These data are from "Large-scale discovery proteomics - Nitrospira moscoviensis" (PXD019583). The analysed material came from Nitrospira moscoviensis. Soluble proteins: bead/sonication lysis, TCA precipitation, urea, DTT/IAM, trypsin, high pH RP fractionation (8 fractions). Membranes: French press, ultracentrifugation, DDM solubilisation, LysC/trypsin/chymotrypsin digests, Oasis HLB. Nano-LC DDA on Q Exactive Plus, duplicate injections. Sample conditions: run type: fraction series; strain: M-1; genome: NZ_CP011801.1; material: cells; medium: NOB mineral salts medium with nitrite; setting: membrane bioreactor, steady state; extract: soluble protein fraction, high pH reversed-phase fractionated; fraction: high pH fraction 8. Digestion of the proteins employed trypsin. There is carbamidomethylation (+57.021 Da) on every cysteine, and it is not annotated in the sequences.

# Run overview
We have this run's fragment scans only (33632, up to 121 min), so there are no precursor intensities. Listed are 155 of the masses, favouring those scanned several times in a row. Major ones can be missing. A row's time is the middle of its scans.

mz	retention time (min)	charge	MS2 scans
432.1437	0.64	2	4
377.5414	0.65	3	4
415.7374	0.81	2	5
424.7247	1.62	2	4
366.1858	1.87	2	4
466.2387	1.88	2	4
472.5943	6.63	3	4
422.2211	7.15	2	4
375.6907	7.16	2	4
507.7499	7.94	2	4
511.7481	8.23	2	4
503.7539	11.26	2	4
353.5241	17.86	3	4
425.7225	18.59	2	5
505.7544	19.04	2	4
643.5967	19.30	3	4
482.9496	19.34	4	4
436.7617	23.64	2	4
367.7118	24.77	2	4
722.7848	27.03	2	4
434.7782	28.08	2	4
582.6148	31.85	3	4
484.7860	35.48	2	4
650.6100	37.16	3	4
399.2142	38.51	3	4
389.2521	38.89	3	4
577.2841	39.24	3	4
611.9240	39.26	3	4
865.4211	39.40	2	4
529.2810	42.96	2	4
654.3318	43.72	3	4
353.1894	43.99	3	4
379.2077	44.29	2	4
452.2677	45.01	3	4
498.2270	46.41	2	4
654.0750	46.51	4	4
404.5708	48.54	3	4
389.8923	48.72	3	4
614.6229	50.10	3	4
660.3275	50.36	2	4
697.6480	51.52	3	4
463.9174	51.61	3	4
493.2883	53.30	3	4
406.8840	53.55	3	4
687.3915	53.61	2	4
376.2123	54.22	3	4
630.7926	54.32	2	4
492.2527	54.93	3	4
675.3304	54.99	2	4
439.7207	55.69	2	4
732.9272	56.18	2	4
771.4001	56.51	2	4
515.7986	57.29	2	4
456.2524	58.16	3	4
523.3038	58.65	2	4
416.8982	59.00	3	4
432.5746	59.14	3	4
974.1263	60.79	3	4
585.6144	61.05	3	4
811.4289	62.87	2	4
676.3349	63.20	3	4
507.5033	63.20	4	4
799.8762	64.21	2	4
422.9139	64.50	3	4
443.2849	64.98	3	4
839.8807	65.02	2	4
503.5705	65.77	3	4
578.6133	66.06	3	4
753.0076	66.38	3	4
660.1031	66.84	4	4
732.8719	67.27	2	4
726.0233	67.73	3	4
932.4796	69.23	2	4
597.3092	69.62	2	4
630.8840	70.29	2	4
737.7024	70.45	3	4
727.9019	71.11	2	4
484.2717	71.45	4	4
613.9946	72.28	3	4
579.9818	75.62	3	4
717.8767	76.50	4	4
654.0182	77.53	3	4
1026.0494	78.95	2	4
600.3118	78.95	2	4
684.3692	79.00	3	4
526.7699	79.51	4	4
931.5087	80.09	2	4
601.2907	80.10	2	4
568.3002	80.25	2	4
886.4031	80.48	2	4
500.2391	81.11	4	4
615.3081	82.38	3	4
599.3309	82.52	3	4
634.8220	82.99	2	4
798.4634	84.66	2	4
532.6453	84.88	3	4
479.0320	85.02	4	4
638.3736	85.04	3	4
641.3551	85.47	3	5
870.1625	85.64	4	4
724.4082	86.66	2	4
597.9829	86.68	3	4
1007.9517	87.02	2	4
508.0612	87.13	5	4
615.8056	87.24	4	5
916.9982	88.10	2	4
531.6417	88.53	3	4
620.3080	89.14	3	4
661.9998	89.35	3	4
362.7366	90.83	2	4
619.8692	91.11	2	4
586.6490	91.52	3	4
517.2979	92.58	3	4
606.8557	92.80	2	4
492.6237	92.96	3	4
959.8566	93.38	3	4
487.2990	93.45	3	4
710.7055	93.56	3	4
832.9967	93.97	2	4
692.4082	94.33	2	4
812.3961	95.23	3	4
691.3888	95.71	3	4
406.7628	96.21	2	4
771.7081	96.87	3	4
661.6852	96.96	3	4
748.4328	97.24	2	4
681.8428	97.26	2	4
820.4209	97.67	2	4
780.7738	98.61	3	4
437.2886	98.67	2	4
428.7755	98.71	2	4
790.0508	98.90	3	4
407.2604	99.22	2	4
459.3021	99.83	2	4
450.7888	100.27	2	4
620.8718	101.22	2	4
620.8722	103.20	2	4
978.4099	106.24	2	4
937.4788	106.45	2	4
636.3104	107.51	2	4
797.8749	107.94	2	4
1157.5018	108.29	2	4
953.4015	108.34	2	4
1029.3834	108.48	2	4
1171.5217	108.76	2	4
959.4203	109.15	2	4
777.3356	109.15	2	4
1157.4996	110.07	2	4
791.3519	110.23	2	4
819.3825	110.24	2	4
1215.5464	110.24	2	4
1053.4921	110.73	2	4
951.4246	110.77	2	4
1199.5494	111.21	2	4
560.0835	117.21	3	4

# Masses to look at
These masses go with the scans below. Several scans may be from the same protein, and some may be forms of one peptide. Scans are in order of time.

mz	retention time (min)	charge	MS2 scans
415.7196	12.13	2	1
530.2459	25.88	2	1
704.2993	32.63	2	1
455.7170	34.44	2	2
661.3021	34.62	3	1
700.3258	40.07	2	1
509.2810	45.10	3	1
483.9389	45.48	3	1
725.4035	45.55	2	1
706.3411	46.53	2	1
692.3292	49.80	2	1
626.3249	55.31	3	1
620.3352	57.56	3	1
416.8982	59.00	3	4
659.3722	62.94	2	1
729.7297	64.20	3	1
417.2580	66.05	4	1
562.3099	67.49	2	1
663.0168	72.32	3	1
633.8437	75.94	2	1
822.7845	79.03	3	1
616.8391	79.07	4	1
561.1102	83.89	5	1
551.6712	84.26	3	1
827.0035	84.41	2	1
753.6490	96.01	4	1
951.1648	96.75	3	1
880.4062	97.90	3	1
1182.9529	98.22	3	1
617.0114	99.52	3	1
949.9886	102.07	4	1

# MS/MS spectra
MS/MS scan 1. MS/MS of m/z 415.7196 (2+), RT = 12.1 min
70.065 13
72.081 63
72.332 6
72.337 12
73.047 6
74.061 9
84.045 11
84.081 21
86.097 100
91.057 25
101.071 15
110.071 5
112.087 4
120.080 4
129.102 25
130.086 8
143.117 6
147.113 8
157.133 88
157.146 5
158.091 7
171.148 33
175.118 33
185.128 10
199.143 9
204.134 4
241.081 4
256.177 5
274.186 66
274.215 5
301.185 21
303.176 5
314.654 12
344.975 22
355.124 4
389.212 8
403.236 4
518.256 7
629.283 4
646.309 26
Fragment assignments: 175.118: y(1)+; 274.186: y(2)+; 389.212: y(3)+; 518.256: y(4)+; 646.309: y(5)+; 185.128: b(2)+; 158.091: y(1)-NH3+; 256.177: y(2)-H2O+; 629.283: y(5)-NH3+; 314.654: y(5)-H2O++; 157.133: a(2)+; 72.081: imm(V); 84.045: imm(E-H2O); 86.097: imm(L/I); 101.071: imm(Q); 112.087: imm(R-NH3)
Candidates, best first: {"AIQEDVR": "99%"}
Source protein: Glutamine--tRNA ligase (glnS, A0A0K2GIC4)

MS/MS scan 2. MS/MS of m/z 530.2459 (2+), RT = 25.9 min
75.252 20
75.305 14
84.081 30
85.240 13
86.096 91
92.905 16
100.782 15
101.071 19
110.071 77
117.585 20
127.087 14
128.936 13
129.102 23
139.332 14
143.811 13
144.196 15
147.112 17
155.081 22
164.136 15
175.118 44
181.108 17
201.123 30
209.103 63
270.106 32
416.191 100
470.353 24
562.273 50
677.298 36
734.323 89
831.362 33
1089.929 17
Fragment assignments: 175.118: y(1)+; 562.273: y(5)+; 677.298: y(6)+; 734.323: y(7)+; 831.362: y(8)+; 416.191: y(8)++; 201.123: a(2)+; 127.087: int(PG-CO); 155.081: int(PG); 270.106: int(DPG); 86.096: imm(L/I); 101.071: imm(Q)
Candidates, best first: {"LDPGDGMQAR": "99%"}
Source protein: Glycoside hydrolase, family 57 (NITMOv2_3743, A0A0K2GH10)

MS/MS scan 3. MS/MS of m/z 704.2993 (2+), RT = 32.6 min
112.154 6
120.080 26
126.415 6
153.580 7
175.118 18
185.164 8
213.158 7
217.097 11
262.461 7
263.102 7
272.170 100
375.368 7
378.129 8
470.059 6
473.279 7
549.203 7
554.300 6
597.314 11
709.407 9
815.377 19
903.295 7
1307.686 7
Fragment assignments: 175.118: y(1)+; 272.170: y(2)+; 815.377: y(7)+; 263.102: b(2)+; 378.129: b(3)+; 120.080: imm(F)
Candidates, best first: {"FDDTNPTTEDPR": "90%"}
Source protein: Glutamine--tRNA ligase (glnS, A0A0K2GIC4)

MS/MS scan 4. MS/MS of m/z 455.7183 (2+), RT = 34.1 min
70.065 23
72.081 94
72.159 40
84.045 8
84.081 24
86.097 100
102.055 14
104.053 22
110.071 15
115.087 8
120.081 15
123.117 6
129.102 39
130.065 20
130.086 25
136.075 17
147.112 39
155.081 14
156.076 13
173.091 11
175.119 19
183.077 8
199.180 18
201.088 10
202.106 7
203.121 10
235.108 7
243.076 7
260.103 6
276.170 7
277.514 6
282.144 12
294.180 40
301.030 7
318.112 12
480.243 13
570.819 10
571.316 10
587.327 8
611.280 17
Fragment assignments: 147.112: y(1)+; 294.180: y(2)+; 480.243: y(4)+; 611.280: y(5)+; 201.088: b(2)+; 129.102: y(1)-H2O+; 130.086: y(1)-NH3+; 276.170: y(2)-H2O+; 183.077: b(2)-H2O+; 282.144: b(3)-H2O+; 102.055: a(1)+; 173.091: a(2)+; 318.112: int(MAD); 72.081: imm(V); 84.045: imm(E-H2O); 84.081: imm(K-NH3); 104.053: imm(M); 120.081: imm(F)
Candidates, best first: {"EAVMADFK": "99%"}
Source protein: ATP-dependent DNA helicase RecG (recG, A0A0K2G9Y6)

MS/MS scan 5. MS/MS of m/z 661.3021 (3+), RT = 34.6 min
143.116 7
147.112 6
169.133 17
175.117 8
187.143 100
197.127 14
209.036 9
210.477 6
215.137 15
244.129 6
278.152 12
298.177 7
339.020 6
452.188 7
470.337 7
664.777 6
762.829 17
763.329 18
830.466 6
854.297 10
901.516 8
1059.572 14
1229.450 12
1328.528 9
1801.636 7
Fragment assignments: 147.112: y(1)+; 278.152: y(2)+; 854.297: y(7)+; 1229.450: y(10)+; 1328.528: y(11)+; 762.829: y(13)++; 215.137: b(2)+; 197.127: b(2)-H2O+; 187.143: a(2)+; 244.129: int(AAT); 298.177: int(TPV); 763.329: y(13)++ isotope
Candidates, best first: {"TIAATPVVCSKGDDCEMK": "90%"}
Source protein: Lipoprotein (NITMOv2_3791, A0A0K2GGW7)

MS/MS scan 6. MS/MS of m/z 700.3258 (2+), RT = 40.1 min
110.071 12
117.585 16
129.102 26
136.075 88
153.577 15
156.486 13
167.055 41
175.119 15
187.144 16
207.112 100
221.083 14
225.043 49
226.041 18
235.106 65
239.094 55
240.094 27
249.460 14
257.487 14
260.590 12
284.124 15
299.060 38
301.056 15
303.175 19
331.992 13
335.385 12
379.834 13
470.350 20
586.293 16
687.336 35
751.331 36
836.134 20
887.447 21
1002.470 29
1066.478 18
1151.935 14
Fragment assignments: 175.119: y(1)+; 751.331: y(6)+; 1066.478: y(9)+; 235.106: b(2)+; 586.293: y(5)-CH4SO+; 207.112: a(2)+; 136.075: imm(Y)
Candidates, best first: {"AYVDSLTAEQM[Oxidation]R": "90%"}
Source protein: Glutamine--tRNA ligase (glnS, A0A0K2GIC4)

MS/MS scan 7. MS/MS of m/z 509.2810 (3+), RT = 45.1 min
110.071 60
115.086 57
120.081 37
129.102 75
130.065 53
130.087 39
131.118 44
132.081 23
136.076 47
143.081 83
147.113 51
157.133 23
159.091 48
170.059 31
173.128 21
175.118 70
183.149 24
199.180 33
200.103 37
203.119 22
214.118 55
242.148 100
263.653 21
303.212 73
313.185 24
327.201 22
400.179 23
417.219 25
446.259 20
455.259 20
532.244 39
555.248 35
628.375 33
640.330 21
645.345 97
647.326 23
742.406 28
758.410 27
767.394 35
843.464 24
Fragment assignments: 147.113: y(1)+; 446.259: y(4)+; 143.081: b(2)+; 214.118: b(3)+; 327.201: b(4)+; 455.259: b(5)+; 129.102: y(1)-H2O+; 130.087: y(1)-NH3+; 115.086: a(2)+; 313.185: int(ALQ); 400.179: int(AQEA)
Candidates, best first: {"AAALQAQQVAQEAVK": "99%"}
Source protein: DUF4398 domain-containing protein (NITMOv2_0279, A0A0K2G6Y9)

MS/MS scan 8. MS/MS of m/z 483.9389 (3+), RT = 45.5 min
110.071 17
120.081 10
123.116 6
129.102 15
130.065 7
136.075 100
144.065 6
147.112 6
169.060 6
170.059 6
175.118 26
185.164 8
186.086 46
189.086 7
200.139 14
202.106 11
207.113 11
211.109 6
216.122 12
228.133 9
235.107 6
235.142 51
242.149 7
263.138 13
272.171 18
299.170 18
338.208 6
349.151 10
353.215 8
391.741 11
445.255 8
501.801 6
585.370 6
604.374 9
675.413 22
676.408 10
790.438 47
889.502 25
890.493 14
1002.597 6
Fragment assignments: 175.118: y(1)+; 604.374: y(5)+; 675.413: y(6)+; 338.208: y(6)++; 790.438: y(7)+; 889.502: y(8)+; 445.255: y(8)++; 1002.597: y(9)+; 501.801: y(9)++; 263.138: b(2)+; 200.139: y(3)-NH3++; 235.142: a(2)+; 186.086: int(AN); 189.086: int(ST); 207.113: int(YA-CO); 228.133: int(NL); 235.107: int(YA); 299.170: int(ANL); 349.151: int(YAN); 136.075: imm(Y)
Candidates, best first: {"VYANLVDASTLKR": "99%"}
Source protein: 3-isopropylmalate dehydrogenase (leuB, A0A0K2G8M7)

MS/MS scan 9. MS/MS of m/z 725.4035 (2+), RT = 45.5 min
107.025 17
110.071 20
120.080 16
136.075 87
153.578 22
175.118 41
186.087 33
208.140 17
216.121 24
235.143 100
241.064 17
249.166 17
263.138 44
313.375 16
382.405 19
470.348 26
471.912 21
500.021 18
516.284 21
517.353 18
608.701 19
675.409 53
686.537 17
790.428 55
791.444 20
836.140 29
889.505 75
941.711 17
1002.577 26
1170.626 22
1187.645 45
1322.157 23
Same neutral mass as scan 8, at another charge and at about the same time. Recurring here: that scan's b(2)+, y(1)+, y(6)+, y(7)+, y(8)+ and y(9)+.
Fragment assignments: 175.118: y(1)+; 675.409: y(6)+; 790.428: y(7)+; 889.505: y(8)+; 1002.577: y(9)+; 263.138: b(2)+; 1170.626: y(11)-NH3+; 235.143: a(2)+; 186.087: int(AN); 136.075: imm(Y)
Candidates, best first: {"VYANLVDASTLKR": "99%"}
Source protein: 3-isopropylmalate dehydrogenase (leuB, A0A0K2G8M7)

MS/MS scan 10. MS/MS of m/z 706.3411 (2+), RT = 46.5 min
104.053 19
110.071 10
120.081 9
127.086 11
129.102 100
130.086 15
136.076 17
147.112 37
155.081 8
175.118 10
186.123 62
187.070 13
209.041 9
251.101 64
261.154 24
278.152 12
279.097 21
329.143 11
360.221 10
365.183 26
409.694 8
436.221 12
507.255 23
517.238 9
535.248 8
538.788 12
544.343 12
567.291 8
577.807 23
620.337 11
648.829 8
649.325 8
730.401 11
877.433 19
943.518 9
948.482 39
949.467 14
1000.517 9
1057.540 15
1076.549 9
Fragment assignments: 147.112: y(1)+; 278.152: y(2)+; 365.183: y(3)+; 436.221: y(4)+; 507.255: y(5)+; 620.337: y(6)+; 877.433: y(8)+; 948.482: y(9)+; 538.788: y(10)++; 567.291: y(11)++; 648.829: y(12)++; 279.097: b(2)+; 535.248: b(5)+; 129.102: y(1)-H2O+; 130.086: y(1)-NH3+; 517.238: b(5)-H2O+; 251.101: a(2)+; 186.123: int(GK); 329.143: int(AEQ); 104.053: imm(M); 136.076: imm(Y); 649.325: y(12)++ isotope
Candidates, best first: {"DYGKAEQLAASMK": "90%"}
Source protein: DUF4398 domain-containing protein (NITMOv2_0279, A0A0K2G6Y9)

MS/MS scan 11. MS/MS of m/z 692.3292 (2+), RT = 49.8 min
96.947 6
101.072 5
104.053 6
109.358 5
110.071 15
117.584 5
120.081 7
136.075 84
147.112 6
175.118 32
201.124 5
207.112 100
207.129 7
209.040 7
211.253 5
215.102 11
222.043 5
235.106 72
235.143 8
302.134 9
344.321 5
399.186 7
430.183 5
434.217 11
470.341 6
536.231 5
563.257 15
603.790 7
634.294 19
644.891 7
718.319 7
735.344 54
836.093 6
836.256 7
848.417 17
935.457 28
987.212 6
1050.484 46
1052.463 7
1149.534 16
Compared with scan 6, this peptide measures about 15.99 Da lighter. Recurring here: that scan's b(2)+ and y(1)+. Shifted by that mass: that scan's y(6)+ to 735.344, y(9)+ to 1050.484.
Fragment assignments: 175.118: y(1)+; 434.217: y(3)+; 563.257: y(4)+; 634.294: y(5)+; 735.344: y(6)+; 848.417: y(7)+; 935.457: y(8)+; 1050.484: y(9)+; 235.106: b(2)+; 536.231: b(5)+; 718.319: y(6)-NH3+; 207.112: a(2)+; 201.124: int(SL); 215.102: int(VD); 302.134: int(VDS); 101.072: imm(Q); 104.053: imm(M); 136.075: imm(Y)
Candidates, best first: {"AYVDSLTAEQMR": "99%"}
Source protein: Glutamine--tRNA ligase (glnS, A0A0K2GIC4)

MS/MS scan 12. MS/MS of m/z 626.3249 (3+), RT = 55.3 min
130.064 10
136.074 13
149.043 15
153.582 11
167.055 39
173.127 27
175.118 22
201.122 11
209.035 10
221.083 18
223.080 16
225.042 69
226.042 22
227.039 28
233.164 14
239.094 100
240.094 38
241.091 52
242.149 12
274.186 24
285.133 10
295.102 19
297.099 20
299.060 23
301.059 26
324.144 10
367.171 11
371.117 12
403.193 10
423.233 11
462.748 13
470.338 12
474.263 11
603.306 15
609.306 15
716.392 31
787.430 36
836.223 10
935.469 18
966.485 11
Fragment assignments: 175.118: y(1)+; 274.186: y(2)+; 474.263: y(4)+; 603.306: y(5)+; 716.392: y(6)+; 787.430: y(7)+; 462.748: y(8)++; 423.233: b(4)+; 609.306: b(5)+; 935.469: b(9)-H2O+; 367.171: int(ASHA)
Candidates, best first: {"ATIHWVSASHAIEAEVR": "99%"}
Source protein: Glutamine--tRNA ligase (glnS, A0A0K2GIC4)

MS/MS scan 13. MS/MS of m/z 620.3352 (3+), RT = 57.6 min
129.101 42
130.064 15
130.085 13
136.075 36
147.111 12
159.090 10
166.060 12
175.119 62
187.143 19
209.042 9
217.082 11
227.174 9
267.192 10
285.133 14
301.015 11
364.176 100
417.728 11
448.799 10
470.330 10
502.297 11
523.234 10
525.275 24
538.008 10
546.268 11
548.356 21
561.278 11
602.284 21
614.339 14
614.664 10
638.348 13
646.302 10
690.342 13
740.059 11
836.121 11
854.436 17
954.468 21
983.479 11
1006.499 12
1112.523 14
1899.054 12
Fragment assignments: 175.119: y(1)+; 548.356: y(4)+; 525.275: b(5)+; 854.436: b(8)+; 983.479: b(9)+; 1112.523: b(10)+; 614.339: prec-H2O+++; 614.664: prec-NH3+++
Candidates, best first: {"RPAAELTDEEKAFLIR": "90%"}
Source protein: Glycoside hydrolase, family 57 (NITMOv2_3743, A0A0K2GH10)

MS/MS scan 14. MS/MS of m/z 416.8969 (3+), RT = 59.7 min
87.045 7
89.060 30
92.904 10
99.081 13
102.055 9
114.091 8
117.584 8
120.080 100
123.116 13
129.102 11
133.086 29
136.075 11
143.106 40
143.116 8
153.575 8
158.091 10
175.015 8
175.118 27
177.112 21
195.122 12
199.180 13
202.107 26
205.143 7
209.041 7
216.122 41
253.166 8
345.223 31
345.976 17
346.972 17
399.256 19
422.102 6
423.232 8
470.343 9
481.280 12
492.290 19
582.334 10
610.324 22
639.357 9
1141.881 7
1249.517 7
Fragment assignments: 175.118: y(1)+; 345.223: y(3)+; 492.290: y(4)+; 639.357: y(5)+; 481.280: b(5)+; 610.324: b(6)+; 158.091: y(1)-NH3+; 253.166: b(2)-NH3+; 582.334: a(6)+; 102.055: imm(E); 120.080: imm(F)
Candidates, best first: {"IRGPGEFFGLR": "99%"}
Source protein: ATP-dependent DNA helicase RecG (recG, A0A0K2G9Y6)

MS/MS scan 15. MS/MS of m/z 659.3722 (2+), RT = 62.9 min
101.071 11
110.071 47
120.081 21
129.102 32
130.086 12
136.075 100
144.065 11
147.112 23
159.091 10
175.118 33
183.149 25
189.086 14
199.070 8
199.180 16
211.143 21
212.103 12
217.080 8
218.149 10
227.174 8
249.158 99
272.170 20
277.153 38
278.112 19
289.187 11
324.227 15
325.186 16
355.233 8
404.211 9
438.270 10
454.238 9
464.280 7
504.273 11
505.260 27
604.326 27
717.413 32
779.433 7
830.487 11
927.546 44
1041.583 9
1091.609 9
Fragment assignments: 147.112: y(1)+; 218.149: y(2)+; 289.187: y(3)+; 404.211: y(4)+; 505.260: y(5)+; 604.326: y(6)+; 717.413: y(7)+; 830.487: y(8)+; 927.546: y(9)+; 464.280: y(9)++; 1041.583: y(10)+; 277.153: b(2)+; 129.102: y(1)-H2O+; 130.086: y(1)-NH3+; 249.158: a(2)+; 183.149: int(PL-CO); 189.086: int(TD-CO); 199.070: int(TD-H2O); 199.180: int(LL-CO); 211.143: int(PL); 212.103: int(NP); 217.080: int(TD); 227.174: int(LL); 278.112: int(YN); 324.227: int(PLL); 325.186: int(NPL); 438.270: int(NPLL); 136.075: imm(Y)
Candidates, best first: {"LYNPLLVTDAAK": "99%"}
Source protein: Glutamine--tRNA ligase (glnS, A0A0K2GIC4)

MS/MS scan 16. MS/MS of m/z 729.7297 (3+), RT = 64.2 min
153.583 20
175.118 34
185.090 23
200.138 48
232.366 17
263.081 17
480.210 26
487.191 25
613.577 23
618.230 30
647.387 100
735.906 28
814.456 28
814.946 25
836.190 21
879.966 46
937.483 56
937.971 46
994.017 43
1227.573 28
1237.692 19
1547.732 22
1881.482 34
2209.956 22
Fragment assignments: 175.118: y(1)+; 647.387: y(5)+; 814.456: y(14)++; 879.966: y(15)++; 937.483: y(16)++; 994.017: y(17)++; 200.138: b(2)+; 185.090: int(SP)
Candidates, best first: {"AKIDMASPNINLRDPVLYR via the M+1 peak": "90%"}
Source protein: Glutamine--tRNA ligase (glnS, A0A0K2GIC4)

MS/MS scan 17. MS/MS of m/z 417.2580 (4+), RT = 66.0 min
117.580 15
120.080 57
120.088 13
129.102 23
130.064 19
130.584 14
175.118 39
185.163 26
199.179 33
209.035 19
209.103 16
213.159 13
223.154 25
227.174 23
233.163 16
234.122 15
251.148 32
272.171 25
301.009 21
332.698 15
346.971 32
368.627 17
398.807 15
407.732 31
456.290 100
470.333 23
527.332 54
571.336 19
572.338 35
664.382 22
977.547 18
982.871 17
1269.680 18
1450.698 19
Fragment assignments: 175.118: y(1)+; 456.290: y(4)+; 527.332: y(5)+; 664.382: y(6)+; 332.698: y(6)++; 977.547: y(9)+; 213.159: b(2)+; 223.154: b(4)-H2O++; 185.163: a(2)+
Candidates, best first: {"VLIHLLLAEHAPALR": "90%"}
Source protein: ATP-dependent DNA helicase RecG (recG, A0A0K2G9Y6)

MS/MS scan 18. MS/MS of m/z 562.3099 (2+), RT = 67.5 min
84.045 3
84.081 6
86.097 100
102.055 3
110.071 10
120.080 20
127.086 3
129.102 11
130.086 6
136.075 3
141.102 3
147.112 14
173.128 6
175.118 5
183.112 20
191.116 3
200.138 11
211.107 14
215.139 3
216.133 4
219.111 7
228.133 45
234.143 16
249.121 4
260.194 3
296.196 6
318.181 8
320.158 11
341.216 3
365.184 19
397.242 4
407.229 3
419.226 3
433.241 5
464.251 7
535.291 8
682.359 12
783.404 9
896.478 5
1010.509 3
Fragment assignments: 147.112: y(1)+; 234.143: y(2)+; 365.184: y(3)+; 464.251: y(4)+; 535.291: y(5)+; 682.359: y(6)+; 783.404: y(7)+; 896.478: y(8)+; 228.133: b(2)+; 341.216: b(3)+; 129.102: y(1)-H2O+; 130.086: y(1)-NH3+; 216.133: y(2)-H2O+; 211.107: b(2)-NH3+; 200.138: a(2)+; 191.116: int(FA-CO); 215.139: int(LT); 219.111: int(FA); 249.121: int(TF); 318.181: int(FAV); 320.158: int(TFA); 419.226: int(TFAV); 433.241: int(LTFA); 84.081: imm(K-NH3); 86.097: imm(L/I); 120.080: imm(F)
Candidates, best first: {"LNLTFAVMSK": "99%"}
Source protein: Glutamine--tRNA ligase (glnS, A0A0K2GIC4)

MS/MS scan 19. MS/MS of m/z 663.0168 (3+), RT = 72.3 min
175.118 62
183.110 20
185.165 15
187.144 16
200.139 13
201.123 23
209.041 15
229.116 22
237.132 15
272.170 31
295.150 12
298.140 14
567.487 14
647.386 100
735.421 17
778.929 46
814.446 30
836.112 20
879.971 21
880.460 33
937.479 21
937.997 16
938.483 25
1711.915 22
Fragment assignments: 175.118: y(1)+; 647.386: y(5)+; 735.421: y(12)++; 778.929: y(13)++; 814.446: y(14)++; 879.971: y(15)++; 937.479: y(16)++; 229.116: b(2)+; 201.123: a(2)+
Candidates, best first: {"IDMASPNINLRDPVLYR": "90%"}
Source protein: Glutamine--tRNA ligase (glnS, A0A0K2GIC4)

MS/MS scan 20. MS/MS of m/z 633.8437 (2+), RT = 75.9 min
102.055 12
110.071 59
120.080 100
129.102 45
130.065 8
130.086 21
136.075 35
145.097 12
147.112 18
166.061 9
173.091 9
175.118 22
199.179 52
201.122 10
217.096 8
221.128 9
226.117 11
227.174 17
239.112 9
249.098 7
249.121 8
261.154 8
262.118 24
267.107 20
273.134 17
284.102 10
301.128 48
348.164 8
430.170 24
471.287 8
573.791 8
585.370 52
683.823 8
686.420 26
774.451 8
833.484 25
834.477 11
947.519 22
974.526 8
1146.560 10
Fragment assignments: 175.118: y(1)+; 585.370: y(5)+; 686.420: y(6)+; 833.484: y(7)+; 947.519: y(8)+; 173.091: b(2)+; 471.287: y(4)-NH3+; 145.097: a(2)+; 120.080: imm(F)
Candidates, best first: {"ATFNFTPSLLR": "99%"}
Source protein: Glycoside hydrolase, family 57 (NITMOv2_3743, A0A0K2GH10)

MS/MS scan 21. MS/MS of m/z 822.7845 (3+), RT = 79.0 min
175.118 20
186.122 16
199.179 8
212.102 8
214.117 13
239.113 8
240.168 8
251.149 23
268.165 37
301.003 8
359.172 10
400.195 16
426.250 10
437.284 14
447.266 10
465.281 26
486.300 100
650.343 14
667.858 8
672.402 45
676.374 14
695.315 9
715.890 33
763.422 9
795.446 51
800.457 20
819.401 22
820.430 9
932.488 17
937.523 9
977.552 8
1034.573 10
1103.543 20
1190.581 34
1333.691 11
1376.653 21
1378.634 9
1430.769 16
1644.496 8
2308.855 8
Fragment assignments: 175.118: y(1)+; 672.402: y(6)+; 800.457: y(7)+; 937.523: y(8)+; 1430.769: y(13)+; 715.890: y(13)++; 214.117: b(2)+; 400.195: b(3)+; 650.343: b(5)+; 763.422: b(6)+; 820.430: b(7)+; 1034.573: b(9)+; 186.122: a(2)+
Candidates, best first: {"NVWLHLGLTPPADLHQPISVTR via the M+2 peak": "90%"}
Source protein: Glycoside hydrolase, family 57 (NITMOv2_3743, A0A0K2GH10)

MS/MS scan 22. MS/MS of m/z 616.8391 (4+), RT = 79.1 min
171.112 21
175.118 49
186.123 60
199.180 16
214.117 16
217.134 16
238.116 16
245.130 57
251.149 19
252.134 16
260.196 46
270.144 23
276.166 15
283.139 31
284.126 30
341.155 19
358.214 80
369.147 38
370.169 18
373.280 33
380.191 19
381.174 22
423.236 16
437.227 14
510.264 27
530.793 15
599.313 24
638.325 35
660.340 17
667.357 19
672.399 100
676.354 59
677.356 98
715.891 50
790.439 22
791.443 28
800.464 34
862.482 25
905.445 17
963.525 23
Fragment assignments: 175.118: y(1)+; 276.166: y(2)+; 672.399: y(6)+; 800.464: y(7)+; 667.357: y(12)++; 715.891: y(13)++; 214.117: b(2)+; 358.214: y(3)-NH3+; 186.123: a(2)+; 381.174: int(PPAD); 437.227: int(WLH)
Candidates, best first: {"NVWLHLGLTPPADLHQPISVTR": "90%"}
Source protein: Glycoside hydrolase, family 57 (NITMOv2_3743, A0A0K2GH10)

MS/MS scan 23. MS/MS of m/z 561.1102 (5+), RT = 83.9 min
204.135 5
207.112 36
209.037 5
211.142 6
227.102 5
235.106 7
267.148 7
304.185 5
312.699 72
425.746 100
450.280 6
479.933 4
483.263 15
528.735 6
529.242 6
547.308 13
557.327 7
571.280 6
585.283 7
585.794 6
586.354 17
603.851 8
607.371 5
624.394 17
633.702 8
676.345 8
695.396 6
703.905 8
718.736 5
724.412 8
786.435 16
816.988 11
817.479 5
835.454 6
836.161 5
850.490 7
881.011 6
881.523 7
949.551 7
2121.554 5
Fragment assignments: 624.394: y(5)+; 312.699: y(5)++; 850.490: y(7)+; 425.746: y(7)++; 483.263: y(8)++; 547.308: y(9)++; 603.851: y(10)++; 703.905: y(12)++; 816.988: y(14)++; 881.011: y(15)++; 949.551: y(16)++; 724.412: y(19)+++; 786.435: y(21)+++; 835.454: y(22)+++; 211.142: b(2)+; 585.283: b(11)++; 607.371: y(5)-NH3+; 304.185: y(5)-NH3++; 695.396: y(12)-NH3++; 207.112: int(SF-CO); 227.102: int(PE); 235.106: int(SF); 450.280: int(PPVR)
Candidates, best first: {"LPSFGEATTHQLISLLKDPEPPVRR": "99%"}
Source protein: HEAT repeat domain-containing protein (NITMOv2_0190, A0A0K2G6S4)

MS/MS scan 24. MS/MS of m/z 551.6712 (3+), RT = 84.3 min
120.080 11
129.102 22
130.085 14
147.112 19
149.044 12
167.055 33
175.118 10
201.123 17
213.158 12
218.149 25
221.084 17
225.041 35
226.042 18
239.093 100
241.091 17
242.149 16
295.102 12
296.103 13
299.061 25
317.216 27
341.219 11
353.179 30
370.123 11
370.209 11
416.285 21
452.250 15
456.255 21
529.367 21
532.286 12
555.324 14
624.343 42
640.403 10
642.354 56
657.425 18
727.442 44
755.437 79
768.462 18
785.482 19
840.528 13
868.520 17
Fragment assignments: 147.112: y(1)+; 218.149: y(2)+; 317.216: y(3)+; 416.285: y(4)+; 529.367: y(5)+; 657.425: y(6)+; 785.482: y(7)+; 456.255: b(4)+; 555.324: b(5)+; 642.354: b(6)+; 755.437: b(7)+; 868.520: b(8)+; 129.102: y(1)-H2O+; 130.085: y(1)-NH3+; 201.123: y(2)-NH3+; 640.403: y(6)-NH3+; 768.462: y(7)-NH3+; 624.343: b(6)-H2O+; 727.442: a(7)+; 840.528: a(8)+; 213.158: int(LV); 242.149: int(LQ); 341.219: int(QLV); 370.209: int(LQQ)
Candidates, best first: {"ARLDVSLLQQLVVAK": "99%"}
Source protein: DUF1015 domain-containing protein (NITMOv2_3738, A0A0K2GH05)

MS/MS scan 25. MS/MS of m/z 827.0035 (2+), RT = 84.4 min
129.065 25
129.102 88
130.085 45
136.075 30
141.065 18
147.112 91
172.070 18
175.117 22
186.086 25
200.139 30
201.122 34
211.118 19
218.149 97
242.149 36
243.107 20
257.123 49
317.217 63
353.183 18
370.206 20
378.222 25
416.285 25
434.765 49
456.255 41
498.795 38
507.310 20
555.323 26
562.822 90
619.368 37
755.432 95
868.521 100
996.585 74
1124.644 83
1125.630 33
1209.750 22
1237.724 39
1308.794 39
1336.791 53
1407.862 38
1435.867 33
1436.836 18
The same neutral mass as scan 24, in a different charge state and at about the same time. The peaks in common include scan 24's b(4)+, b(5)+, b(7)+, b(8)+, y(1)+, y(2)+, y(3)+ and y(4)+.
Fragment assignments: 147.112: y(1)+; 218.149: y(2)+; 317.217: y(3)+; 416.285: y(4)+; 456.255: b(4)+; 555.323: b(5)+; 755.432: b(7)+; 378.222: b(7)++; 868.521: b(8)+; 434.765: b(8)++; 996.585: b(9)+; 498.795: b(9)++; 1124.644: b(10)+; 562.822: b(10)++; 1237.724: b(11)+; 619.368: b(11)++; 1336.791: b(12)+; 1435.867: b(13)+; 129.102: y(1)-H2O+; 130.085: y(1)-NH3+; 200.139: y(2)-H2O+; 201.122: y(2)-NH3+; 1407.862: y(13)-H2O+; 211.118: b(2)-NH3+; 1308.794: a(12)+; 242.149: int(LQ); 257.123: int(QQ); 370.206: int(LQQ)
Candidates, best first: {"ARLDVSLLQQLVVAK": "99%"}
Source protein: DUF1015 domain-containing protein (NITMOv2_3738, A0A0K2GH05)

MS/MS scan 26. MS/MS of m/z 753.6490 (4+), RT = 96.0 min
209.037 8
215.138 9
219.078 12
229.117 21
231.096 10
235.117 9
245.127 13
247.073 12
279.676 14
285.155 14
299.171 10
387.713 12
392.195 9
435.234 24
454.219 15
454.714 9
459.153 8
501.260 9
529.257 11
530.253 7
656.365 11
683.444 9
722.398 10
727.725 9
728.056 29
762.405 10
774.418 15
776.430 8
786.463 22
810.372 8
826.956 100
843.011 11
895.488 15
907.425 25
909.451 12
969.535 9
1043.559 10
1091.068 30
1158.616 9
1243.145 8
Fragment assignments: 279.676: y(4)++; 774.418: y(6)+; 387.713: y(6)++; 656.365: y(11)++; 826.956: y(14)++; 895.488: y(15)++; 727.725: y(18)+++; 285.155: b(3)+; 392.195: int(PFF); 529.257: int(PFFH); 728.056: y(18)+++ isotope
Candidates, best first: {"GQVELTTTPFFHPIMPLVIDTDINRR via the M+1 peak": "90%"}
Source protein: Glycoside hydrolase, family 57 (NITMOv2_3743, A0A0K2GH10)

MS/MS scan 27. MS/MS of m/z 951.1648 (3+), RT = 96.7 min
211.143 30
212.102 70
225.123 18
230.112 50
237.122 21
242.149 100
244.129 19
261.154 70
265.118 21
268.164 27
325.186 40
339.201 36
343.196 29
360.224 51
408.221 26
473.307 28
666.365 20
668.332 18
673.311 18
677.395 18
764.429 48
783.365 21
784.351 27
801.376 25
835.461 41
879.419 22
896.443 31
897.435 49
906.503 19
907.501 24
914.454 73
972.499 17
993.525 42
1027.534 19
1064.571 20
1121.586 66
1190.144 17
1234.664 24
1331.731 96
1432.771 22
Fragment assignments: 261.154: y(2)+; 360.224: y(3)+; 473.307: y(4)+; 677.395: y(6)+; 339.201: y(6)++; 764.429: y(7)+; 835.461: y(8)+; 906.503: y(9)+; 993.525: y(10)+; 1064.571: y(11)+; 1121.586: y(12)+; 1234.664: y(13)+; 1331.731: y(14)+; 666.365: y(14)++; 1432.771: y(15)+; 242.149: b(2)+; 343.196: b(3)+; 801.376: b(7)+; 914.454: b(8)+; 1027.534: b(9)+; 244.129: y(2)-NH3+; 225.123: b(2)-NH3+; 325.186: b(3)-H2O+; 783.365: b(7)-H2O+; 784.351: b(7)-NH3+; 896.443: b(8)-H2O+; 897.435: b(8)-NH3+; 211.143: int(PI); 212.102: int(QT-H2O); 230.112: int(QT); 237.122: int(TY-CO); 265.118: int(TY); 268.164: int(PIG)
Candidates, best first: {"IQTQTDNIIQTYTPIGASAASGFLVNK": "99%"}
Source protein: Lipoprotein (NITMOv2_3791, A0A0K2GGW7)

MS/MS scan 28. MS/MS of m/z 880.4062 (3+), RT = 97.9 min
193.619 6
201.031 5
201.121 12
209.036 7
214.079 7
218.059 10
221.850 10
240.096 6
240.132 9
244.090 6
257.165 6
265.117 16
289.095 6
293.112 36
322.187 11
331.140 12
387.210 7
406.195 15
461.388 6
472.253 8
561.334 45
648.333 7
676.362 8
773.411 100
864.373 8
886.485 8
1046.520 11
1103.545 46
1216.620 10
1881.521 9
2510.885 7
Fragment assignments: 561.334: y(5)+; 676.362: y(6)+; 773.411: y(7)+; 387.210: y(7)++; 886.485: y(8)+; 1046.520: y(9)+; 1103.545: y(10)+; 1216.620: y(11)+; 293.112: b(2)+; 406.195: b(3)+; 265.117: a(2)+; 218.059: int(GC); 289.095: int(GCA); 331.140: int(IGC)
Candidates, best first: {"YEIMM[Oxidation]TSGCANFIGCIPDATTLR via the M+2 peak": "55%", "YEIM[Oxidation]MTSGCANFIGCIPDATTLR via the M+2 peak": "35%"}
Source protein: Lipoprotein (NITMOv2_3791, A0A0K2GGW7)

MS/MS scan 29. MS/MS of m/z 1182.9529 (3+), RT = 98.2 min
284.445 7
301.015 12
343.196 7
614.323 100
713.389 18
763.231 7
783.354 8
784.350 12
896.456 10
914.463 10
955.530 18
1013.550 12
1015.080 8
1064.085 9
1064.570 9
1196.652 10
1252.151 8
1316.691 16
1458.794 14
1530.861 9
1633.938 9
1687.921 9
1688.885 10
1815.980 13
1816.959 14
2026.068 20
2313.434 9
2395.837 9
Fragment assignments: 614.323: y(6)+; 713.389: y(7)+; 955.530: y(9)+; 1458.794: y(14)+; 1687.921: y(17)+; 1815.980: y(19)+; 2026.068: y(21)+; 1013.550: y(21)++; 1064.085: y(22)++; 1316.691: y(26)++; 343.196: b(3)+; 914.463: b(8)+; 783.354: b(7)-H2O+; 784.350: b(7)-NH3+; 896.456: b(8)-H2O+
Candidates, best first: {"IQTQTDNIIQTYTPIGASAASGFLVNKVPLGDGR via the M+1 peak": "90%"}
Source protein: Lipoprotein (NITMOv2_3791, A0A0K2GGW7)

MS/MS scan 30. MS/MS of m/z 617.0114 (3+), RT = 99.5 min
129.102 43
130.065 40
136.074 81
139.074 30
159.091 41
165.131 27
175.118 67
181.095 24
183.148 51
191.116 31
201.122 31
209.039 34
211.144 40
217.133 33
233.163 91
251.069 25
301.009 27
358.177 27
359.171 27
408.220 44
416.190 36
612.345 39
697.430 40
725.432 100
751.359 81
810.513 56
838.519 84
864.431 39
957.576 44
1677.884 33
Fragment assignments: 408.220: y(3)+; 751.359: y(6)+; 864.431: y(7)+; 612.345: b(6)+; 725.432: b(7)+; 838.519: b(8)+; 129.102: y(1)-H2O+; 697.430: a(7)+; 810.513: a(8)+
Candidates, best first: {"SARPLSLLFIDLDNFK": "90%"}
Source protein: diguanylate cyclase (NITMOv2_4076, A0A0K2GHN5)

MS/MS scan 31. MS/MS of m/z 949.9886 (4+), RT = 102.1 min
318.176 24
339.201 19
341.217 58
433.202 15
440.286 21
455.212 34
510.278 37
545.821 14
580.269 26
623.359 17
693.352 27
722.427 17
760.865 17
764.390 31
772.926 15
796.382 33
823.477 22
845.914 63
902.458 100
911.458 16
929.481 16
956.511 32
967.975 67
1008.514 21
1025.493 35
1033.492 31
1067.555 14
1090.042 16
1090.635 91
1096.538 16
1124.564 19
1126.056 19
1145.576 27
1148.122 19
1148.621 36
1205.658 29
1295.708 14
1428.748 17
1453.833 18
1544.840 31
Fragment assignments: 510.278: y(4)+; 623.359: y(5)+; 722.427: y(6)+; 823.477: y(7)+; 1090.635: y(10)+; 545.821: y(10)++; 1205.658: y(11)+; 1544.840: y(14)+; 772.926: y(14)++; 929.481: y(25)+++; 1008.514: b(10)+; 1145.576: b(11)+; 760.865: b(14)++; 796.382: b(15)++; 845.914: b(16)++; 902.458: b(17)++; 967.975: b(18)++; 1033.492: b(19)++; 1090.042: b(20)++; 339.201: int(PAGL); 455.212: int(PLED)
Candidates, best first: {"REQAGQPAGLHPYDAVLMMLAPLEDPGLTVLPTHR via the M+3 peak": "90%"}
Source protein: DUF1015 domain-containing protein (NITMOv2_3738, A0A0K2GH05)

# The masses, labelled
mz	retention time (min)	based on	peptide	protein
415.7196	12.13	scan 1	AIQEDVR	glnS
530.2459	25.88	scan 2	LDPGDGMQAR	Glycoside hydrolase, family 57 (A0A0K2GH10)
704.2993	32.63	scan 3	FDDTNPTTEDPR	glnS
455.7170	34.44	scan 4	EAVMADFK	recG
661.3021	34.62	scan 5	TIAATPVVCSKGDDCEMK	Lipoprotein (A0A0K2GGW7)
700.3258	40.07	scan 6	AYVDSLTAEQM[Oxidation]R	glnS
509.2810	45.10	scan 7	AAALQAQQVAQEAVK	DUF4398 domain-containing protein (A0A0K2G6Y9)
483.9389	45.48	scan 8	VYANLVDASTLKR	leuB
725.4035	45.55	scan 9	VYANLVDASTLKR	leuB
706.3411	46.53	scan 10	DYGKAEQLAASMK	DUF4398 domain-containing protein (A0A0K2G6Y9)
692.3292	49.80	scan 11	AYVDSLTAEQMR	glnS
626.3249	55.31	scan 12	ATIHWVSASHAIEAEVR	glnS
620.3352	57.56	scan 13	RPAAELTDEEKAFLIR	Glycoside hydrolase, family 57 (A0A0K2GH10)
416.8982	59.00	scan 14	IRGPGEFFGLR	recG
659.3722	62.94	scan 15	LYNPLLVTDAAK	glnS
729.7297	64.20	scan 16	AKIDMASPNINLRDPVLYR via the M+1 peak	glnS
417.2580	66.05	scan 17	VLIHLLLAEHAPALR	recG
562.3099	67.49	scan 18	LNLTFAVMSK	glnS
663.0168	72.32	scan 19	IDMASPNINLRDPVLYR	glnS
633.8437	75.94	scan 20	ATFNFTPSLLR	Glycoside hydrolase, family 57 (A0A0K2GH10)
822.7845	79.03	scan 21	NVWLHLGLTPPADLHQPISVTR via the M+2 peak	Glycoside hydrolase, family 57 (A0A0K2GH10)
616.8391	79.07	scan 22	NVWLHLGLTPPADLHQPISVTR	Glycoside hydrolase, family 57 (A0A0K2GH10)
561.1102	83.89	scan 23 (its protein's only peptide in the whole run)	LPSFGEATTHQLISLLKDPEPPVRR	HEAT repeat domain-containing protein (A0A0K2G6S4) (rests on one peptide)
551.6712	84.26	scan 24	ARLDVSLLQQLVVAK	DUF1015 domain-containing protein (A0A0K2GH05)
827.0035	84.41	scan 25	ARLDVSLLQQLVVAK	DUF1015 domain-containing protein (A0A0K2GH05)
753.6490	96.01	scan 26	GQVELTTTPFFHPIMPLVIDTDINRR via the M+1 peak	Glycoside hydrolase, family 57 (A0A0K2GH10)
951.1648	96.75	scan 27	IQTQTDNIIQTYTPIGASAASGFLVNK	Lipoprotein (A0A0K2GGW7)
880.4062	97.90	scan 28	YEIMM[Oxidation]TSGCANFIGCIPDATTLR via the M+2 peak (site uncertain)	Lipoprotein (A0A0K2GGW7)
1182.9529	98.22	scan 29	IQTQTDNIIQTYTPIGASAASGFLVNKVPLGDGR via the M+1 peak	Lipoprotein (A0A0K2GGW7)
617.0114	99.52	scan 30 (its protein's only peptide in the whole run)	SARPLSLLFIDLDNFK	diguanylate cyclase (A0A0K2GHN5) (rests on one peptide)
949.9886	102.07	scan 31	REQAGQPAGLHPYDAVLMMLAPLEDPGLTVLPTHR via the M+3 peak	DUF1015 domain-containing protein (A0A0K2GH05)

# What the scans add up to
- Scans 1, 3, 6, 11, 12, 15, 16, 18 and 19: 8 peptides of Glutamine--tRNA ligase (glnS, A0A0K2GIC4). These scans cover residues 69-80, 84-90, 123-134, 178-196, 265-274 and 460-488 of its 566 residues.
- Scans 2, 13, 20, 21, 22 and 26: 5 peptides of Glycoside hydrolase, family 57 (NITMOv2_3743, A0A0K2GH10). These scans cover residues 53-63, 83-98, 206-231, 525-546 and 612-621 of its 733 residues.
- Scans 4, 14 and 17: 3 peptides of ATP-dependent DNA helicase RecG (recG, A0A0K2G9Y6). These scans cover residues 288-302, 654-661 and 760-770 of its 832 residues.
- Scans 5, 27, 28 and 29: 4 peptides of Lipoprotein (NITMOv2_3791, A0A0K2GGW7). These scans cover residues 28-45 and 61-117 of its 140 residues.
- Scans 7 and 10: 2 peptides of DUF4398 domain-containing protein (NITMOv2_0279, A0A0K2G6Y9). These scans cover residues 78-90 and 109-123 of its 206 residues.
- Scans 24, 25 and 31: 2 peptides of DUF1015 domain-containing protein (NITMOv2_3738, A0A0K2GH05). These scans cover residues 235-269 and 351-365 of its 440 residues.